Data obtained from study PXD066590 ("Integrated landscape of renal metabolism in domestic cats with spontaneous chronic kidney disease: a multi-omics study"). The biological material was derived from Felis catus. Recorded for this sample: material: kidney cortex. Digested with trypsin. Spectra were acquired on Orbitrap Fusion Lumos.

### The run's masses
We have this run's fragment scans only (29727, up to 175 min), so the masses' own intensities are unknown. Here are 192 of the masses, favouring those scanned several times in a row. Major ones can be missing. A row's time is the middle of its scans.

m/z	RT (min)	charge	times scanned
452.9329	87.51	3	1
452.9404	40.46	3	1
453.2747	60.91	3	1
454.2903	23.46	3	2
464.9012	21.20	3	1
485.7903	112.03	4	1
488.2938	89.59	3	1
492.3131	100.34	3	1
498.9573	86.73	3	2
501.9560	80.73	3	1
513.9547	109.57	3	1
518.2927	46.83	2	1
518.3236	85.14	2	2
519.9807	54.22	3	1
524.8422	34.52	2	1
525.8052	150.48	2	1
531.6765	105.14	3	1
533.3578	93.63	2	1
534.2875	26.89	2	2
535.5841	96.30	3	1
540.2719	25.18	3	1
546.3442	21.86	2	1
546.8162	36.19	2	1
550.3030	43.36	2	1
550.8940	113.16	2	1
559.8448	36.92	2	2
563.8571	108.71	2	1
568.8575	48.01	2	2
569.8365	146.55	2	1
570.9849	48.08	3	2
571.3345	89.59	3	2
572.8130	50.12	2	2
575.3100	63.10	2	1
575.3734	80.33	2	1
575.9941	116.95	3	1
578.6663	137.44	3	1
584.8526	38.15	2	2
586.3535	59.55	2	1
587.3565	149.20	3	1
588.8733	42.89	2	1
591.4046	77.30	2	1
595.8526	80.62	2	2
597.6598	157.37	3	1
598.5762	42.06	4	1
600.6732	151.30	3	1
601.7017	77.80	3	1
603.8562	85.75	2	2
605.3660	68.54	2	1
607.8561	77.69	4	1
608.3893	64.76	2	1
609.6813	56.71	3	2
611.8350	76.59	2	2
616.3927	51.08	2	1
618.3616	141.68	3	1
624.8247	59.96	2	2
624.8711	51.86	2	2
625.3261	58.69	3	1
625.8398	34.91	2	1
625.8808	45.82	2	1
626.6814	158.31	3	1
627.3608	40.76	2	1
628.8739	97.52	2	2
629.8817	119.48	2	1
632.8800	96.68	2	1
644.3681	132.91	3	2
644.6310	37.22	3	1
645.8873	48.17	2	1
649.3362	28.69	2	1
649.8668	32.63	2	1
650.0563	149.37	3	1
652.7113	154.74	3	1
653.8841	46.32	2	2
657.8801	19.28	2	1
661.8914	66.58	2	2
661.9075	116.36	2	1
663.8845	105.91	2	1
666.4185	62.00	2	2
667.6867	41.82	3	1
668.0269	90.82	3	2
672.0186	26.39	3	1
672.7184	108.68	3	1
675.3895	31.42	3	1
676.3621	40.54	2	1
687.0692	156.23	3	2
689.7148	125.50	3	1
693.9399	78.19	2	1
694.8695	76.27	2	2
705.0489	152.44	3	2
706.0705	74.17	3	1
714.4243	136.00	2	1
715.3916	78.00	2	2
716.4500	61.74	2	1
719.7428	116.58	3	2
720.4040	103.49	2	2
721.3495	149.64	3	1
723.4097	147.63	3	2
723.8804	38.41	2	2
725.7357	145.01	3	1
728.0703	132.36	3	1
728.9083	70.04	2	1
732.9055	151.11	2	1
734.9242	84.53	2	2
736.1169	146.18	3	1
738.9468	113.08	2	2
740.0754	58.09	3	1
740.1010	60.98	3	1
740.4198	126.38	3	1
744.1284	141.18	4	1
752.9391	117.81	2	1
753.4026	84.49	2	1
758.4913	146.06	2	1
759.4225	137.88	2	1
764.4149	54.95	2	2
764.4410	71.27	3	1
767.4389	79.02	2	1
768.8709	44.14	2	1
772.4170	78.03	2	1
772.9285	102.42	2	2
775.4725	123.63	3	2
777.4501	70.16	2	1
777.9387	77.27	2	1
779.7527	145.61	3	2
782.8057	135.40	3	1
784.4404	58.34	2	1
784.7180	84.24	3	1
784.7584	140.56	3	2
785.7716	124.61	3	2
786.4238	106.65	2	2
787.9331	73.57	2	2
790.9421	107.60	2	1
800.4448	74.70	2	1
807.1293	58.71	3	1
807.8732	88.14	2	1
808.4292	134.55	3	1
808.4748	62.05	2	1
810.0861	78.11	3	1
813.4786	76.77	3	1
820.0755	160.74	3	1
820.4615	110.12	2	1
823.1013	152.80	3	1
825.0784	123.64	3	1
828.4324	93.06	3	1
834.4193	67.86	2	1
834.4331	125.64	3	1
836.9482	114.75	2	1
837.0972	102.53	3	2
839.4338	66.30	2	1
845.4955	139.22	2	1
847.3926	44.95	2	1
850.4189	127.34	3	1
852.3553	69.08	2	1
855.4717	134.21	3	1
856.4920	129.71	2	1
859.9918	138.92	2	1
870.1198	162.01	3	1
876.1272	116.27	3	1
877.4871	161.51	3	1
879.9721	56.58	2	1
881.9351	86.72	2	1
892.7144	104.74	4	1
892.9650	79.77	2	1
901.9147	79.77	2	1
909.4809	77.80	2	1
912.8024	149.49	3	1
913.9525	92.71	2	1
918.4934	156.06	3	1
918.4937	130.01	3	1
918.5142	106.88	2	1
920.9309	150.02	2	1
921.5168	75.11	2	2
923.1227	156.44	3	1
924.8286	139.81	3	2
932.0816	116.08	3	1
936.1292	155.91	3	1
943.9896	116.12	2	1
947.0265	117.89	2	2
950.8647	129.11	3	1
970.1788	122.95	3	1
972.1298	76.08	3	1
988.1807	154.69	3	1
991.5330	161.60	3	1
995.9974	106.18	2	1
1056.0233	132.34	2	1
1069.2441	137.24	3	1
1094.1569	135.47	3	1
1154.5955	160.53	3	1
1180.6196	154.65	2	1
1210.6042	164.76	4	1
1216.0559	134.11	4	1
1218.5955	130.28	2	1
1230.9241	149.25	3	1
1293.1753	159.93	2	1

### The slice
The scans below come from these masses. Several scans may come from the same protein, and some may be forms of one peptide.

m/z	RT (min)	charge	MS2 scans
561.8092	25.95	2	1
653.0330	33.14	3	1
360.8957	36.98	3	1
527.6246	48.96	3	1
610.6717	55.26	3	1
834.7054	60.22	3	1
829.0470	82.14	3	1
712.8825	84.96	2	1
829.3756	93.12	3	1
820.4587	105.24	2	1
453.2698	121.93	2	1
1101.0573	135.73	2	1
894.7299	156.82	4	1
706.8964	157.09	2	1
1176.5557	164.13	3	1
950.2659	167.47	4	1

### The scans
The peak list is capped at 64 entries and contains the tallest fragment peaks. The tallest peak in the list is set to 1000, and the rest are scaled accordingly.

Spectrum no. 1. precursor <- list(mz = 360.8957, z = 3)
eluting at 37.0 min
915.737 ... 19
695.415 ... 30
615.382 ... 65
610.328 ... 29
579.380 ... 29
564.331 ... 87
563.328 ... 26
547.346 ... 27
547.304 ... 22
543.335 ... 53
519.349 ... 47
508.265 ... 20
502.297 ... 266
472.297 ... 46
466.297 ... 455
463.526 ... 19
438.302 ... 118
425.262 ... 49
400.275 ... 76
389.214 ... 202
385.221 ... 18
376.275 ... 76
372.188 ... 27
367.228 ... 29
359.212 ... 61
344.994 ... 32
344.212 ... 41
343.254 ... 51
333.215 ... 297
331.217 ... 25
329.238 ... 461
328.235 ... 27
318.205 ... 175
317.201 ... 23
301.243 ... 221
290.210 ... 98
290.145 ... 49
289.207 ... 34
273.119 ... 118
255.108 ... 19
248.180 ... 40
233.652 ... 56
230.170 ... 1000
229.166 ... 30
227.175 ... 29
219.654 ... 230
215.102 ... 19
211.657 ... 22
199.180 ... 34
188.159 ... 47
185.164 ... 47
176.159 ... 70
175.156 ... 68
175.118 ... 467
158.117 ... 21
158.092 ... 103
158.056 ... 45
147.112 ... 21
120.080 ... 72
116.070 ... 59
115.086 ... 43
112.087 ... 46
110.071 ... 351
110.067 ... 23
Possible identities:
1. (+229.16)-VHLLVDR (almost certain)
Peaks accounted for: immonium H at 110.071, immonium R-17 at 112.087, y1-17 at 158.092, y1 at 175.118, int LL-28 at 199.180, int VD at 215.102, int LL at 227.175, cleaved tag at 230.170, b2^2+ at 233.652, y2-17 at 273.119, y2 at 290.145, a1 at 301.243, b1 at 329.238, y3-17 at 372.188, y3 at 389.214, a2 at 438.302, b2 at 466.297, y4 at 502.297, b3 at 579.380, y5 at 615.382

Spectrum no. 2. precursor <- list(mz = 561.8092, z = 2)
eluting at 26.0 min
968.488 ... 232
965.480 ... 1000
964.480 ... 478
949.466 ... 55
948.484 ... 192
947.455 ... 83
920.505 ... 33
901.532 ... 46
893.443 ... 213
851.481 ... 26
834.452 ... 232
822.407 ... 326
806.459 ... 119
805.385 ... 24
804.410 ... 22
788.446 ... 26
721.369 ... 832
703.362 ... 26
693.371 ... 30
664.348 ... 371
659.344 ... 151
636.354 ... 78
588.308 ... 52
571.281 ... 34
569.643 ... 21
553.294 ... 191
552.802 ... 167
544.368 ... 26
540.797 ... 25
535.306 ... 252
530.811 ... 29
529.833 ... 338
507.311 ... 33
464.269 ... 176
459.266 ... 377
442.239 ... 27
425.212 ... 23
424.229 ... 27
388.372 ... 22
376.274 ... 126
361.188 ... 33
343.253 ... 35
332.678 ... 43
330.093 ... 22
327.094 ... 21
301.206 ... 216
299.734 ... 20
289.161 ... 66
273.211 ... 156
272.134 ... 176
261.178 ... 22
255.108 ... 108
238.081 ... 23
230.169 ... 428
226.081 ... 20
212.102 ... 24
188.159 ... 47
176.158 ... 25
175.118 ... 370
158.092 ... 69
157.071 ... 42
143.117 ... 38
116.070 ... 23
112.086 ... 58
Possible identities:
1. (+229.16)-AYAEGINR (almost certain)
Peaks accounted for: immonium R-17 at 112.086, y1-17 at 158.092, y1 at 175.118, cleaved tag at 230.169, y2-17 at 272.134, a1 at 273.211, y2 at 289.161, b1 at 301.206, y4-17 at 442.239, y4 at 459.266, b2 at 464.269, a3 at 507.311, b3 at 535.306, p-18^2+ at 552.802, p-17^2+ at 553.294, y5-17 at 571.281, y5 at 588.308, a4 at 636.354, y6 at 659.344, b4 at 664.348, a5 at 693.371, b5-18 at 703.362, b5 at 721.369, y7-17 at 805.385, a6 at 806.459, y7 at 822.407, b6 at 834.452

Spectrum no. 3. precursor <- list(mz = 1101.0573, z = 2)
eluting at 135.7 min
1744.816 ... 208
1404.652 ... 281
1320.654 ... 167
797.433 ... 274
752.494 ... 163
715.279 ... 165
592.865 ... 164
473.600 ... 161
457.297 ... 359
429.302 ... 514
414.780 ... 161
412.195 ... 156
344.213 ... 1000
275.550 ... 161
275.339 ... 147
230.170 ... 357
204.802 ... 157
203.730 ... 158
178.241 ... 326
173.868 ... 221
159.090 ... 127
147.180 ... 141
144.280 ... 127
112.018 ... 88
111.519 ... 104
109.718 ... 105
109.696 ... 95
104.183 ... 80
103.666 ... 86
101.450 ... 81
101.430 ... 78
Possible identities:
1. (+229.16)-NIPQDFYTFNSEEIVR (about even)
Peaks accounted for: cleaved tag at 230.170, b1 at 344.213, a2 at 429.302, b2 at 457.297, b5 at 797.433, y14 at 1744.816

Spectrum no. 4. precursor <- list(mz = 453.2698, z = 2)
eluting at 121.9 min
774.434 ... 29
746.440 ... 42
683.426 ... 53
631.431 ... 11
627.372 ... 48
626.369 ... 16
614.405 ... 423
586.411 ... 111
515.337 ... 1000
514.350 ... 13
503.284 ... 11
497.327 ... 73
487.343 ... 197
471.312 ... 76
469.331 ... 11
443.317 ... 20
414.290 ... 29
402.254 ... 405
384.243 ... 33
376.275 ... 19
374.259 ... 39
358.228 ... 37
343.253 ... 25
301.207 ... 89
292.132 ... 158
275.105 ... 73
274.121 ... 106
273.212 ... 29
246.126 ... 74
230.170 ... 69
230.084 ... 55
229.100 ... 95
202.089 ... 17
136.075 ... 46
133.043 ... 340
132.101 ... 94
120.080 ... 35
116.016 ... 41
Possible identities: unassigned

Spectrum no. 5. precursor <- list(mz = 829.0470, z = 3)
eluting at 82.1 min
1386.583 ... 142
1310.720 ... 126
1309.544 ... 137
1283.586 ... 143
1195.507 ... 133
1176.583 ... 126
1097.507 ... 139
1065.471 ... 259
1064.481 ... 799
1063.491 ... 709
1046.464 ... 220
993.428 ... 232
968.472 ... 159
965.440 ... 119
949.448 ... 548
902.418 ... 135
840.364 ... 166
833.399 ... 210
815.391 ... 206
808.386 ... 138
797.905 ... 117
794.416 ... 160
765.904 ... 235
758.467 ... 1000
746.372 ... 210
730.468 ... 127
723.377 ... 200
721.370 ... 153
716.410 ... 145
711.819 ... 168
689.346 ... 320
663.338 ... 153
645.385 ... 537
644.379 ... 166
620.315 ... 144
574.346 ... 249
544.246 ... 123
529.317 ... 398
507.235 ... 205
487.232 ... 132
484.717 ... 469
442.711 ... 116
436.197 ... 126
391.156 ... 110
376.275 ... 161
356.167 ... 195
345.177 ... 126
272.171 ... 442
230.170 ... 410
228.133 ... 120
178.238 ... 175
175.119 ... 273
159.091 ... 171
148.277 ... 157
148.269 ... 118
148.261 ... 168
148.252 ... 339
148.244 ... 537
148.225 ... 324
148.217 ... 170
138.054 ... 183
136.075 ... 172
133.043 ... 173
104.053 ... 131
Possible identities:
1. (+229.16)-EGIC(+57.02)GSC(+57.02)AMNINGGNTLAC(+57.02)TR (almost certain)
Peaks accounted for: immonium M at 104.053, immonium C(cam) at 133.043, y1 at 175.119, cleaved tag at 230.170, y3 at 436.197, y4 at 507.235, b3 at 529.317, y5 at 620.315, b4 at 689.346, y6 at 721.370, b5 at 746.372, b6-18 at 815.391, b6 at 833.399, y9 at 949.448, a7 at 965.440, b7 at 993.428, b8-18 at 1046.464, y10 at 1063.491, b8 at 1064.481, y11 at 1176.583, b9 at 1195.507, b10 at 1309.544

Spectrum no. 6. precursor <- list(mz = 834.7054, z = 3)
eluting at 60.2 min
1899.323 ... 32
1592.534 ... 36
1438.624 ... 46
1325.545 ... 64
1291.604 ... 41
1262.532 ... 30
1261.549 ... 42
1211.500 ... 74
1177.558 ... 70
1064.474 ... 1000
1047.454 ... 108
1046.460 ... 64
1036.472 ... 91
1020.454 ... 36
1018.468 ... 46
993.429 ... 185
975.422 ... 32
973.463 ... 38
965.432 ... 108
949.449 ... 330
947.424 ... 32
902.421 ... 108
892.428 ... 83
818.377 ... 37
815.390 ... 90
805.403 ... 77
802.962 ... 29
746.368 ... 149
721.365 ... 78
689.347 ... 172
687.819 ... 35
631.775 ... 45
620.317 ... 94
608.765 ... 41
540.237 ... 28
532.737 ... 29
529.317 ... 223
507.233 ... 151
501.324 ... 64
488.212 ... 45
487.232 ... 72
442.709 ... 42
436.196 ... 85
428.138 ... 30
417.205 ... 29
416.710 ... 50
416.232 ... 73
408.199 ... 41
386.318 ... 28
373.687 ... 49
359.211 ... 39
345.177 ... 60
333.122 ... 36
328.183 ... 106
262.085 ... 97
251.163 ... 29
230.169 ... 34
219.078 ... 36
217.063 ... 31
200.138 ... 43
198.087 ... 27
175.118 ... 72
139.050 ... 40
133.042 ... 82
Against scan 5, the neutral mass is about 16.98 Da heavier. The peaks in common include that scan's b7, b8, y1, y3, y4, y5, y6 and y9.
Possible identities:
1. (+229.16)-EGIC(+57.02)GSC(+57.02)AM(+15.99)NIN(+0.98)GGNTLAC(+57.02)TR (almost certain)
Peaks accounted for: immonium C(cam) at 133.042, y1 at 175.118, int AM(+15.99) at 219.078, cleaved tag at 230.169, int M(+15.99)N at 262.085, int AM(+15.99)N at 333.122, b1 at 359.211, b2 at 416.232, y3 at 436.196, a3 at 501.324, y4 at 507.233, b3 at 529.317, y10^2+ at 532.737, y5 at 620.317, b4 at 689.347, y6 at 721.365, b5 at 746.368, b6-18 at 815.390, y7-17 at 818.377, y8 at 892.428, y9 at 949.449, a7 at 965.432, b7-18 at 975.422, b7 at 993.429, a8 at 1036.472, b8-18 at 1046.460, y10-17 at 1047.454, b8 at 1064.474, y11 at 1177.558, b9 at 1211.500, b10-64 at 1261.549, y12 at 1291.604, b10 at 1325.545, b11 at 1438.624

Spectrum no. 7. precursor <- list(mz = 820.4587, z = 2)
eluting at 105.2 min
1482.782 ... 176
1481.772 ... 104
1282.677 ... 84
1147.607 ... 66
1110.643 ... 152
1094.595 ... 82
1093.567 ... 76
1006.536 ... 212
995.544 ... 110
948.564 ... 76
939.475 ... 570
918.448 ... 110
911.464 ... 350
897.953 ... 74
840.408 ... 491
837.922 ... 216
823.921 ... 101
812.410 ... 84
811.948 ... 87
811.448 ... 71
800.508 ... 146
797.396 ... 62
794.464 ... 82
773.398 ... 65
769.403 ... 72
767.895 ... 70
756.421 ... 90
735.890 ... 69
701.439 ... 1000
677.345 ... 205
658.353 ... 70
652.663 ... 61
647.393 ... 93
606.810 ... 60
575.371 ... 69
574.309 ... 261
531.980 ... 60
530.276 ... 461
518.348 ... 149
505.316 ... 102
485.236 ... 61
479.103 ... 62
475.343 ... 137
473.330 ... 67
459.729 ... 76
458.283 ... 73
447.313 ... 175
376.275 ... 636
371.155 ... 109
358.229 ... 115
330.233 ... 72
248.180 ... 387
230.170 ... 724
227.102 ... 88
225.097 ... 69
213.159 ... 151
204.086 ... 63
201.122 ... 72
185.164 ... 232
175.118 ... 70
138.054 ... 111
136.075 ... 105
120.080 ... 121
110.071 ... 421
Possible identities:
1. (+229.16)-QGDFYVPEVK(+229.16) (almost certain)
Peaks accounted for: immonium F at 120.080, immonium Y at 136.075, int PE at 227.102, cleaved tag at 230.170, a1 at 330.233, b1 at 358.229, y1 at 376.275, y2 at 475.343, b3 at 530.276, b4 at 677.345, y4 at 701.439, y5 at 800.508, p-18^2+ at 811.448, p-17^2+ at 811.948, a5 at 812.410, b5 at 840.408, b6 at 939.475, y7 at 1110.643, y9 at 1282.677

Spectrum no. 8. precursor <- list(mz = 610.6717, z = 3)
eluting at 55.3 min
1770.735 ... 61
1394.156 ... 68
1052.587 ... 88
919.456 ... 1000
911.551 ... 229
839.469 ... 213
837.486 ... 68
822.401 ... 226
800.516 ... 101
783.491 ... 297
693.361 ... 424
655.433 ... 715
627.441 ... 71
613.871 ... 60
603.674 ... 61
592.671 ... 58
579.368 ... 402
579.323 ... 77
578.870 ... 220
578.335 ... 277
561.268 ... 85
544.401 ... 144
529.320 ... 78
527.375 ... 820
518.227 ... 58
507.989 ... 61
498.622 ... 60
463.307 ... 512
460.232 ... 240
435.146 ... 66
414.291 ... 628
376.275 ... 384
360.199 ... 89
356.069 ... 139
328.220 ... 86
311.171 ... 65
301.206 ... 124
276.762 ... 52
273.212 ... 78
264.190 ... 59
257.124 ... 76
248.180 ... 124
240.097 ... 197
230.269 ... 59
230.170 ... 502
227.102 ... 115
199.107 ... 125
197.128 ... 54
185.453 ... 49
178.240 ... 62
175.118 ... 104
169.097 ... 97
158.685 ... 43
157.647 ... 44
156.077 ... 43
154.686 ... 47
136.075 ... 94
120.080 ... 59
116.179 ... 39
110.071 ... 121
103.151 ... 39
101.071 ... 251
Possible identities:
1. (+229.16)-ALLQQQPEDDSK(+229.16) (almost certain)
Peaks accounted for: immonium Q at 101.071, int PE-28 at 199.107, int PE at 227.102, cleaved tag at 230.170, int QQ at 257.124, a1 at 273.212, b1 at 301.206, y1 at 376.275, b2 at 414.291, y6^2+ at 460.232, y2 at 463.307, b3 at 527.375, y3 at 578.335, a4 at 627.441, b4 at 655.433, y4 at 693.361, b5 at 783.491, y5 at 822.401, b6 at 911.551, y6 at 919.456

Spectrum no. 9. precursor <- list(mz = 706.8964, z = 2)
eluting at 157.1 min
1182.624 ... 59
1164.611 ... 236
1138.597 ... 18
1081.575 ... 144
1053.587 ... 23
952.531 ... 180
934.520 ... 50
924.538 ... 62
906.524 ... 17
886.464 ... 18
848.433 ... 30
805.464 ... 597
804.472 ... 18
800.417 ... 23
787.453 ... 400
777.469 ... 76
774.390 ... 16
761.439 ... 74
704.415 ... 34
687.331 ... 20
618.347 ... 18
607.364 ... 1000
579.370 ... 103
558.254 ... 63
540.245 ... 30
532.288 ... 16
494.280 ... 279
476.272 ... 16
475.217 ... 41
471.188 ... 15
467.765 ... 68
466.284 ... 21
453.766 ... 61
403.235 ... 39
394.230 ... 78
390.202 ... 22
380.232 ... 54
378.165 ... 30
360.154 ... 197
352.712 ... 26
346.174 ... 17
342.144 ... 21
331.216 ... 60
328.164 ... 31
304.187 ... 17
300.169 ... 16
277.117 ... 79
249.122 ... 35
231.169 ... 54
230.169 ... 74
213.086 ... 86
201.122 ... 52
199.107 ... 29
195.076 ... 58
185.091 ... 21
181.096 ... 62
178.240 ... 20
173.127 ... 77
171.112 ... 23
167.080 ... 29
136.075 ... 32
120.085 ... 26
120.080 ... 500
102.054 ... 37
Possible identities:
1. (+229.16)-TYLPTFETVI (almost certain)
Peaks accounted for: immonium E at 102.054, immonium F at 120.080, immonium Y at 136.075, int PT-28 at 171.112, int TV-28 at 173.127, int PT-18 at 181.096, int PT at 199.107, int TV at 201.122, cleaved tag at 230.169, y2 at 231.169, int TF at 249.122, int FE at 277.117, int PTF-18 at 328.164, b1 at 331.216, int PTF at 346.174, int TFE-18 at 360.154, int TFE at 378.165, a2 at 466.284, int PTFE at 475.217, b2-18 at 476.272, b2 at 494.280, a3 at 579.370, b3 at 607.364, b4 at 704.415, a5 at 777.469, b5-18 at 787.453, b5 at 805.464, a6 at 924.538, b6-18 at 934.520, b6 at 952.531, b7 at 1081.575, b8-18 at 1164.611, b8 at 1182.624

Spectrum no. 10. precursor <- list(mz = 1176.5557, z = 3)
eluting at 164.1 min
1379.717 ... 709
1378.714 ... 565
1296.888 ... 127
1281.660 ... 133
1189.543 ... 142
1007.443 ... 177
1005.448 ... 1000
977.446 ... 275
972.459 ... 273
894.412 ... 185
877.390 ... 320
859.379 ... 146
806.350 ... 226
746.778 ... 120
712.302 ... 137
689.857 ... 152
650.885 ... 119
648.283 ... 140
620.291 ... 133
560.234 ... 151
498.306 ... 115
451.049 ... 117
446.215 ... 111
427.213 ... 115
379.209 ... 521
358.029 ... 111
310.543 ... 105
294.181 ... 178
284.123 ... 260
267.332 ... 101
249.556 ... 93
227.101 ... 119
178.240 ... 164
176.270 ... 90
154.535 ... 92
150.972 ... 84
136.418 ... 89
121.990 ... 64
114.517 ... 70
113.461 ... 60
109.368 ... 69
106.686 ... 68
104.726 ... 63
Possible identities:
1. (+229.16)-EEC(+57.02)GTAQPSQC(+57.02)PEGFELPPVILFSMDGFR (highly likely)
Peaks accounted for: int PE at 227.101, int PEG at 284.123, int PPV at 294.181, y3 at 379.209, int PEGFE at 560.234, a3 at 620.291, b3 at 648.283, y12^2+ at 689.857, y6 at 712.302, b5 at 806.350, y7 at 859.379, b6 at 877.390, y8 at 972.459, a7 at 977.446, b7 at 1005.448, b9 at 1189.543, y11 at 1281.660, y12 at 1378.714, y12 isotope at 1379.717

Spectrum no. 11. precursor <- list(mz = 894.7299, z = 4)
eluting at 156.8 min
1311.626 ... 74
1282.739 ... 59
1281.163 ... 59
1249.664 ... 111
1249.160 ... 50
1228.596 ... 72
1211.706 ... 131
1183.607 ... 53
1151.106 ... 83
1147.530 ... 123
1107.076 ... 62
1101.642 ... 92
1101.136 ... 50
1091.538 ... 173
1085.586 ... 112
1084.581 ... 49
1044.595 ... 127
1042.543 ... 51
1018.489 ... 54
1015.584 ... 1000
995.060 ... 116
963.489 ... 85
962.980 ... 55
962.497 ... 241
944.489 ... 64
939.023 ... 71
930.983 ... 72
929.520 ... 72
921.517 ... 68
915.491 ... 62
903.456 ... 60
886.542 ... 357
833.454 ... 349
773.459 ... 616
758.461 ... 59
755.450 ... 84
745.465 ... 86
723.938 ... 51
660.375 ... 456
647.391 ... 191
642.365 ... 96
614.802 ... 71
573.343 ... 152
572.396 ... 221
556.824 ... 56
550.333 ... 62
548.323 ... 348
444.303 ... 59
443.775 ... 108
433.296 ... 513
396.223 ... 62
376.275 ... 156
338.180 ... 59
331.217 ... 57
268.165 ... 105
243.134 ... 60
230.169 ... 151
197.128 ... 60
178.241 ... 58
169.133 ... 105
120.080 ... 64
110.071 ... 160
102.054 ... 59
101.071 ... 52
Possible identities:
1. (+229.16)-TIESILEPVAQQISHLVIM(+15.99)HEEGEVDGK(+229.16) (almost certain)
Peaks accounted for: immonium Q at 101.071, immonium E at 102.054, immonium H at 110.071, int PV-28 at 169.133, int PV at 197.128, cleaved tag at 230.169, int IE at 243.134, int PVA at 268.165, b1 at 331.217, int ISH at 338.180, y1 at 376.275, int PVAQ at 396.223, y2 at 433.296, b2 at 444.303, y3 at 548.323, b3 at 573.343, y9^2+ at 614.802, b4-18 at 642.365, y4 at 647.391, b4 at 660.375, a5 at 745.465, b5-18 at 755.450, b5 at 773.459, y6 at 833.454, b6 at 886.542, b15-18^2+ at 929.520, y15-64^2+ at 930.983, y7-18 at 944.489, y7 at 962.497, y15^2+ at 962.980, y15^2+ isotope at 963.489, b16^2+ at 995.060, b7 at 1015.584, b17^2+ at 1044.595, y8 at 1091.538, b18^2+ at 1101.136, b18^2+ isotope at 1101.642, b9 at 1211.706, y9 at 1228.596, y21-64^2+ at 1249.160, y21-64^2+ isotope at 1249.664, y21^2+ at 1281.163, b10 at 1282.739, y10-64 at 1311.626

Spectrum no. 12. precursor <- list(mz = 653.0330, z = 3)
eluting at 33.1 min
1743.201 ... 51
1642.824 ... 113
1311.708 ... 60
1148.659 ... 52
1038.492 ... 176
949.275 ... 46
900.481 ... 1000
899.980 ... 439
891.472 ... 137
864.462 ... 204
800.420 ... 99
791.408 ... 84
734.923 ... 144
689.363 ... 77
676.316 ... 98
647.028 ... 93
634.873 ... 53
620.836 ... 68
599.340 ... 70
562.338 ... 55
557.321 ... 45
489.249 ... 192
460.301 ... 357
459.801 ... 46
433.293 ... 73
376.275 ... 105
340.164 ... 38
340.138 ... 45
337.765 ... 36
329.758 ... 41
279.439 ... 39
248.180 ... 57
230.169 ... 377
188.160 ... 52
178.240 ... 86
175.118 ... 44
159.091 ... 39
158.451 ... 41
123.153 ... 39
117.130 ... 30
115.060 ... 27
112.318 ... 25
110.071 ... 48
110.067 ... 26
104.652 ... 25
Possible identities:
1. (+229.16)-GSDSIAYDK(+229.16)GEK(+229.16) (almost certain)
Peaks accounted for: cleaved tag at 230.169, y1 at 376.275, y4^2+ at 460.301, b3 at 489.249, y3 at 562.338, y6^2+ at 599.340, p-18^3+ at 647.028, b5 at 689.363, y9^2+ at 734.923, b11^2+ at 791.408, b8 at 1038.492

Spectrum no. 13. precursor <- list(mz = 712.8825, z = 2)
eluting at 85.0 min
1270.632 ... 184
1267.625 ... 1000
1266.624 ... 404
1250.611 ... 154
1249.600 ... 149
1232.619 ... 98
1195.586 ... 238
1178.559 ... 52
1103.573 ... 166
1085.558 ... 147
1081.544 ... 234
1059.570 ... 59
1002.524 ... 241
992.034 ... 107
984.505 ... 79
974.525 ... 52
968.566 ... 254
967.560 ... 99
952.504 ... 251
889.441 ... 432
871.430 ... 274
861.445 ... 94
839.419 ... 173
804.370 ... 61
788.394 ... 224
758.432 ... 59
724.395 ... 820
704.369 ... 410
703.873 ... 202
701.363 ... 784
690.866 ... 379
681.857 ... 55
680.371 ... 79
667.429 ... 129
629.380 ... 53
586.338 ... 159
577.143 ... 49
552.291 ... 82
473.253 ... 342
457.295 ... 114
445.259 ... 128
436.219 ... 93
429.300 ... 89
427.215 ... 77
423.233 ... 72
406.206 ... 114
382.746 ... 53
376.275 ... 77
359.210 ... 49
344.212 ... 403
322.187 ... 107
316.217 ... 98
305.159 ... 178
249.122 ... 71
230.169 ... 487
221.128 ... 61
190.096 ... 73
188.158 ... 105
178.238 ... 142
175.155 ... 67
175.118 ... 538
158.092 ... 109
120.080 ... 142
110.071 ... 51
Possible identities:
1. (+229.16)-NEIDSTLTFR (almost certain)
Peaks accounted for: immonium F at 120.080, y1-17 at 158.092, y1 at 175.118, int TF-28 at 221.128, cleaved tag at 230.169, int TF at 249.122, y2-17 at 305.159, a1 at 316.217, y2 at 322.187, b1 at 344.212, y3-17 at 406.206, y3 at 423.233, a2 at 445.259, b2 at 473.253, b3 at 586.338, b4 at 701.363, p-18^2+ at 703.873, p-17^2+ at 704.369, y6 at 724.395, b5 at 788.394, y7 at 839.419, a6 at 861.445, b6-18 at 871.430, b6 at 889.441, y8 at 952.504, a7 at 974.525, b7-18 at 984.505, b7 at 1002.524, y9 at 1081.544, b8-18 at 1085.558, b8 at 1103.573, b9-18 at 1232.619

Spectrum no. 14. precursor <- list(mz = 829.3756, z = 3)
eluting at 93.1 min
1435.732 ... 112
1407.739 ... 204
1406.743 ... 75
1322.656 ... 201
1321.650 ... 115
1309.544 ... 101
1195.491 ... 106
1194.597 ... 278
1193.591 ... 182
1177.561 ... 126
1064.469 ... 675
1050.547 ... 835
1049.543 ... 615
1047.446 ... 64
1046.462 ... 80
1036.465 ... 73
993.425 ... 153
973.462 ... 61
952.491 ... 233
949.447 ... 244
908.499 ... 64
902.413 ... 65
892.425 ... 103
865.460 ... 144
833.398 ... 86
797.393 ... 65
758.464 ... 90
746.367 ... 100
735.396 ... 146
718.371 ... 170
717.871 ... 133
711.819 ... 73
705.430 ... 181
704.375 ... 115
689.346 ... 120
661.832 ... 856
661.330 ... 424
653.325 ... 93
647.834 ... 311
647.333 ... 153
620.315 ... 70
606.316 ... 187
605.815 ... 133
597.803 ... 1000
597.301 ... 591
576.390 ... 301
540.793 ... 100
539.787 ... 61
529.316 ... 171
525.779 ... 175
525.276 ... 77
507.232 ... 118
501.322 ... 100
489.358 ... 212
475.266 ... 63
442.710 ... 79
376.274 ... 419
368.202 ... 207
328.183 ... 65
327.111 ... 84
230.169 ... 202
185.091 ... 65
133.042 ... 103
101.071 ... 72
Compared with scan 5, this peptide measures about 0.99 Da heavier. Recurring here: that scan's b5, b6, b7, b8, b10, y4, y5 and y9. Shifted by that mass: scan 5's y11 to 1177.561.
Possible identities:
1. (+229.16)-EGIC(+57.02)GSC(+57.02)AMNIN(+0.98)GGNTLAC(+57.02)TR (almost certain)
Peaks accounted for: immonium C(cam) at 133.042, cleaved tag at 230.169, a3 at 501.322, y4 at 507.232, b3 at 529.316, y5 at 620.315, b4 at 689.346, y13^2+ at 711.819, a5 at 718.371, b5 at 746.367, b6 at 833.398, y8 at 892.425, y9 at 949.447, b7 at 993.425, a8 at 1036.465, b8-18 at 1046.462, y10-17 at 1047.446, b8 at 1064.469, y11 at 1177.561, b10 at 1309.544

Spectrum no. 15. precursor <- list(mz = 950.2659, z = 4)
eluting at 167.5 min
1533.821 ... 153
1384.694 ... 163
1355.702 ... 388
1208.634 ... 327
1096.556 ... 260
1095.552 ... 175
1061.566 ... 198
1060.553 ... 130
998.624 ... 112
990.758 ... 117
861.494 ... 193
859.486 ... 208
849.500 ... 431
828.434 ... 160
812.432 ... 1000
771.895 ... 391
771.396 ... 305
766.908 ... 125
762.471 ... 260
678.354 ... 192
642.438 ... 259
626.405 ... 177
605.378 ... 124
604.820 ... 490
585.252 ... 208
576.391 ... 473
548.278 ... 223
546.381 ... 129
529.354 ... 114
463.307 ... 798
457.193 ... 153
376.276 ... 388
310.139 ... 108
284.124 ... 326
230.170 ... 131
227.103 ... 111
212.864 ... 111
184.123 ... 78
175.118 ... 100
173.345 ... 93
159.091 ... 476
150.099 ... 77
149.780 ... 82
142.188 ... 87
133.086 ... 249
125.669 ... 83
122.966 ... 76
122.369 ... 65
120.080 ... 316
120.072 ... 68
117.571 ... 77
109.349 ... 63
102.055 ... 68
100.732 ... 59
Possible identities:
1. (+229.16)-GGEEPLPEGLFWLLVTGQIPTEEQVSWLSK(+229.16) (highly likely)
Peaks accounted for: immonium E at 102.055, immonium F at 120.080, immonium W at 159.091, int EP at 227.103, cleaved tag at 230.170, int PEG at 284.124, y1 at 376.276, int PTEE at 457.193, y2 at 463.307, y3 at 576.391, int PTEEQ at 585.252, y4 at 762.471, y11^2+ at 766.908, b6 at 812.432, y5 at 849.500, b9 at 1095.552, b10 at 1208.634, b11 at 1355.702

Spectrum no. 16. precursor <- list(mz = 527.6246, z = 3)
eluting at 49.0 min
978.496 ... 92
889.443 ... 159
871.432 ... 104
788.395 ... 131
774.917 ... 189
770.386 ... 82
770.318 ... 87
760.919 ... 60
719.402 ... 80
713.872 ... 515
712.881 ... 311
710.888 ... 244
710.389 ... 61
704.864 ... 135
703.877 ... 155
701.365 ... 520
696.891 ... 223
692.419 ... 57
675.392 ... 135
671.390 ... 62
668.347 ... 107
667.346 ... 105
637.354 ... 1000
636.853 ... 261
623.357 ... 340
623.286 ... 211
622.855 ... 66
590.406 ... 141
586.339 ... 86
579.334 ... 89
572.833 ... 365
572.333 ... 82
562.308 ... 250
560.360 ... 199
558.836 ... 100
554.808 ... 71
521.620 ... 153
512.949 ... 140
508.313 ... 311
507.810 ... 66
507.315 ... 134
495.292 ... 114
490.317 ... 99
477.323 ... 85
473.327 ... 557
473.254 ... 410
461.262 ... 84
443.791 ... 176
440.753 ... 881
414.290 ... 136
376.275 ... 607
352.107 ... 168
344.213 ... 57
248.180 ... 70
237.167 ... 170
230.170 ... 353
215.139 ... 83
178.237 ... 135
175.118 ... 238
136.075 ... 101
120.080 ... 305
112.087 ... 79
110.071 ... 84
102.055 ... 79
Against scan 13, this peptide measures about 156.10 Da heavier. The peaks in common include that scan's b1, b2, b3, b4, b5, b6 and y1. Shifted by that mass: scan 13's y3 to 579.334 (y4 here).
Possible identities:
1. (+229.16)-NEIDSTLTFRR (almost certain)
Peaks accounted for: immonium E at 102.055, immonium R-17 at 112.087, immonium F at 120.080, y1 at 175.118, cleaved tag at 230.170, b1 at 344.213, y7^2+ at 440.753, y3-17 at 461.262, b2 at 473.254, p-18^3+ at 521.620, y9^2+ at 554.808, y4-17 at 562.308, y4 at 579.334, b3 at 586.339, y5-17 at 675.392, y5 at 692.419, b4 at 701.365, b10^2+ at 703.877, b5-18 at 770.386, b5 at 788.395, b6-18 at 871.432, b6 at 889.443, y8-17 at 978.496

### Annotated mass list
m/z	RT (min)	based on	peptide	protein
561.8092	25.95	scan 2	(+229.16)-AYAEGINR	Citrate synthase (A0ABI7ZYG6)
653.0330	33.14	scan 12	(+229.16)-GSDSIAYDK(+229.16)GEK(+229.16)	ADD1
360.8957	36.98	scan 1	(+229.16)-VHLLVDR	ENPP3
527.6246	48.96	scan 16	(+229.16)-NEIDSTLTFRR	SDHB
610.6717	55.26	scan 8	(+229.16)-ALLQQQPEDDSK(+229.16)	SRP68
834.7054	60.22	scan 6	(+229.16)-EGIC(+57.02)GSC(+57.02)AM(+15.99)NIN(+0.98)GGNTLAC(+57.02)TR	SDHB
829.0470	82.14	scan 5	(+229.16)-EGIC(+57.02)GSC(+57.02)AMNINGGNTLAC(+57.02)TR	SDHB
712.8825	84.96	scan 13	(+229.16)-NEIDSTLTFR	SDHB
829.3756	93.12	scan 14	(+229.16)-EGIC(+57.02)GSC(+57.02)AMNIN(+0.98)GGNTLAC(+57.02)TR	SDHB
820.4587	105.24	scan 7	(+229.16)-QGDFYVPEVK(+229.16)	TEX264
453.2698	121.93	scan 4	no label	-
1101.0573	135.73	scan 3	(+229.16)-NIPQDFYTFNSEEIVR (uncertain)	ENPP3, if the peptide is right
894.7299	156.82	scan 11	(+229.16)-TIESILEPVAQQISHLVIM(+15.99)HEEGEVDGK(+229.16)	Vinculin (A0ABI7ZZK2)
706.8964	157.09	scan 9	(+229.16)-TYLPTFETVI	ENPP3
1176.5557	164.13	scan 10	(+229.16)-EEC(+57.02)GTAQPSQC(+57.02)PEGFELPPVILFSMDGFR	ENPP3
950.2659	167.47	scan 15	(+229.16)-GGEEPLPEGLFWLLVTGQIPTEEQVSWLSK(+229.16)	Citrate synthase (A0ABI7ZYG6)

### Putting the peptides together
- Scans 1, 9 and 10: 3 peptides of Ectonucleotide pyrophosphatase/phosphodiesterase family member 3 (ENPP3, A0ABI7XG65). These scans cover residues 142-170, 458-464 and 865-874 of its 874 residues. Scan 3 may belong here too.
- Scans 2 and 15: 2 peptides of Citrate synthase (CS, A0ABI7ZYG6). These scans cover residues 124-153 and 198-205 of its 480 residues.
- Scans 5, 6, 13, 14 and 16: 3 peptides of Succinate dehydrogenase [ubiquinone] iron-sulfur subunit, mitochondrial (SDHB, A0ABI7ZAK4). These scans cover residues 82-92 and 96-116 of its 296 residues.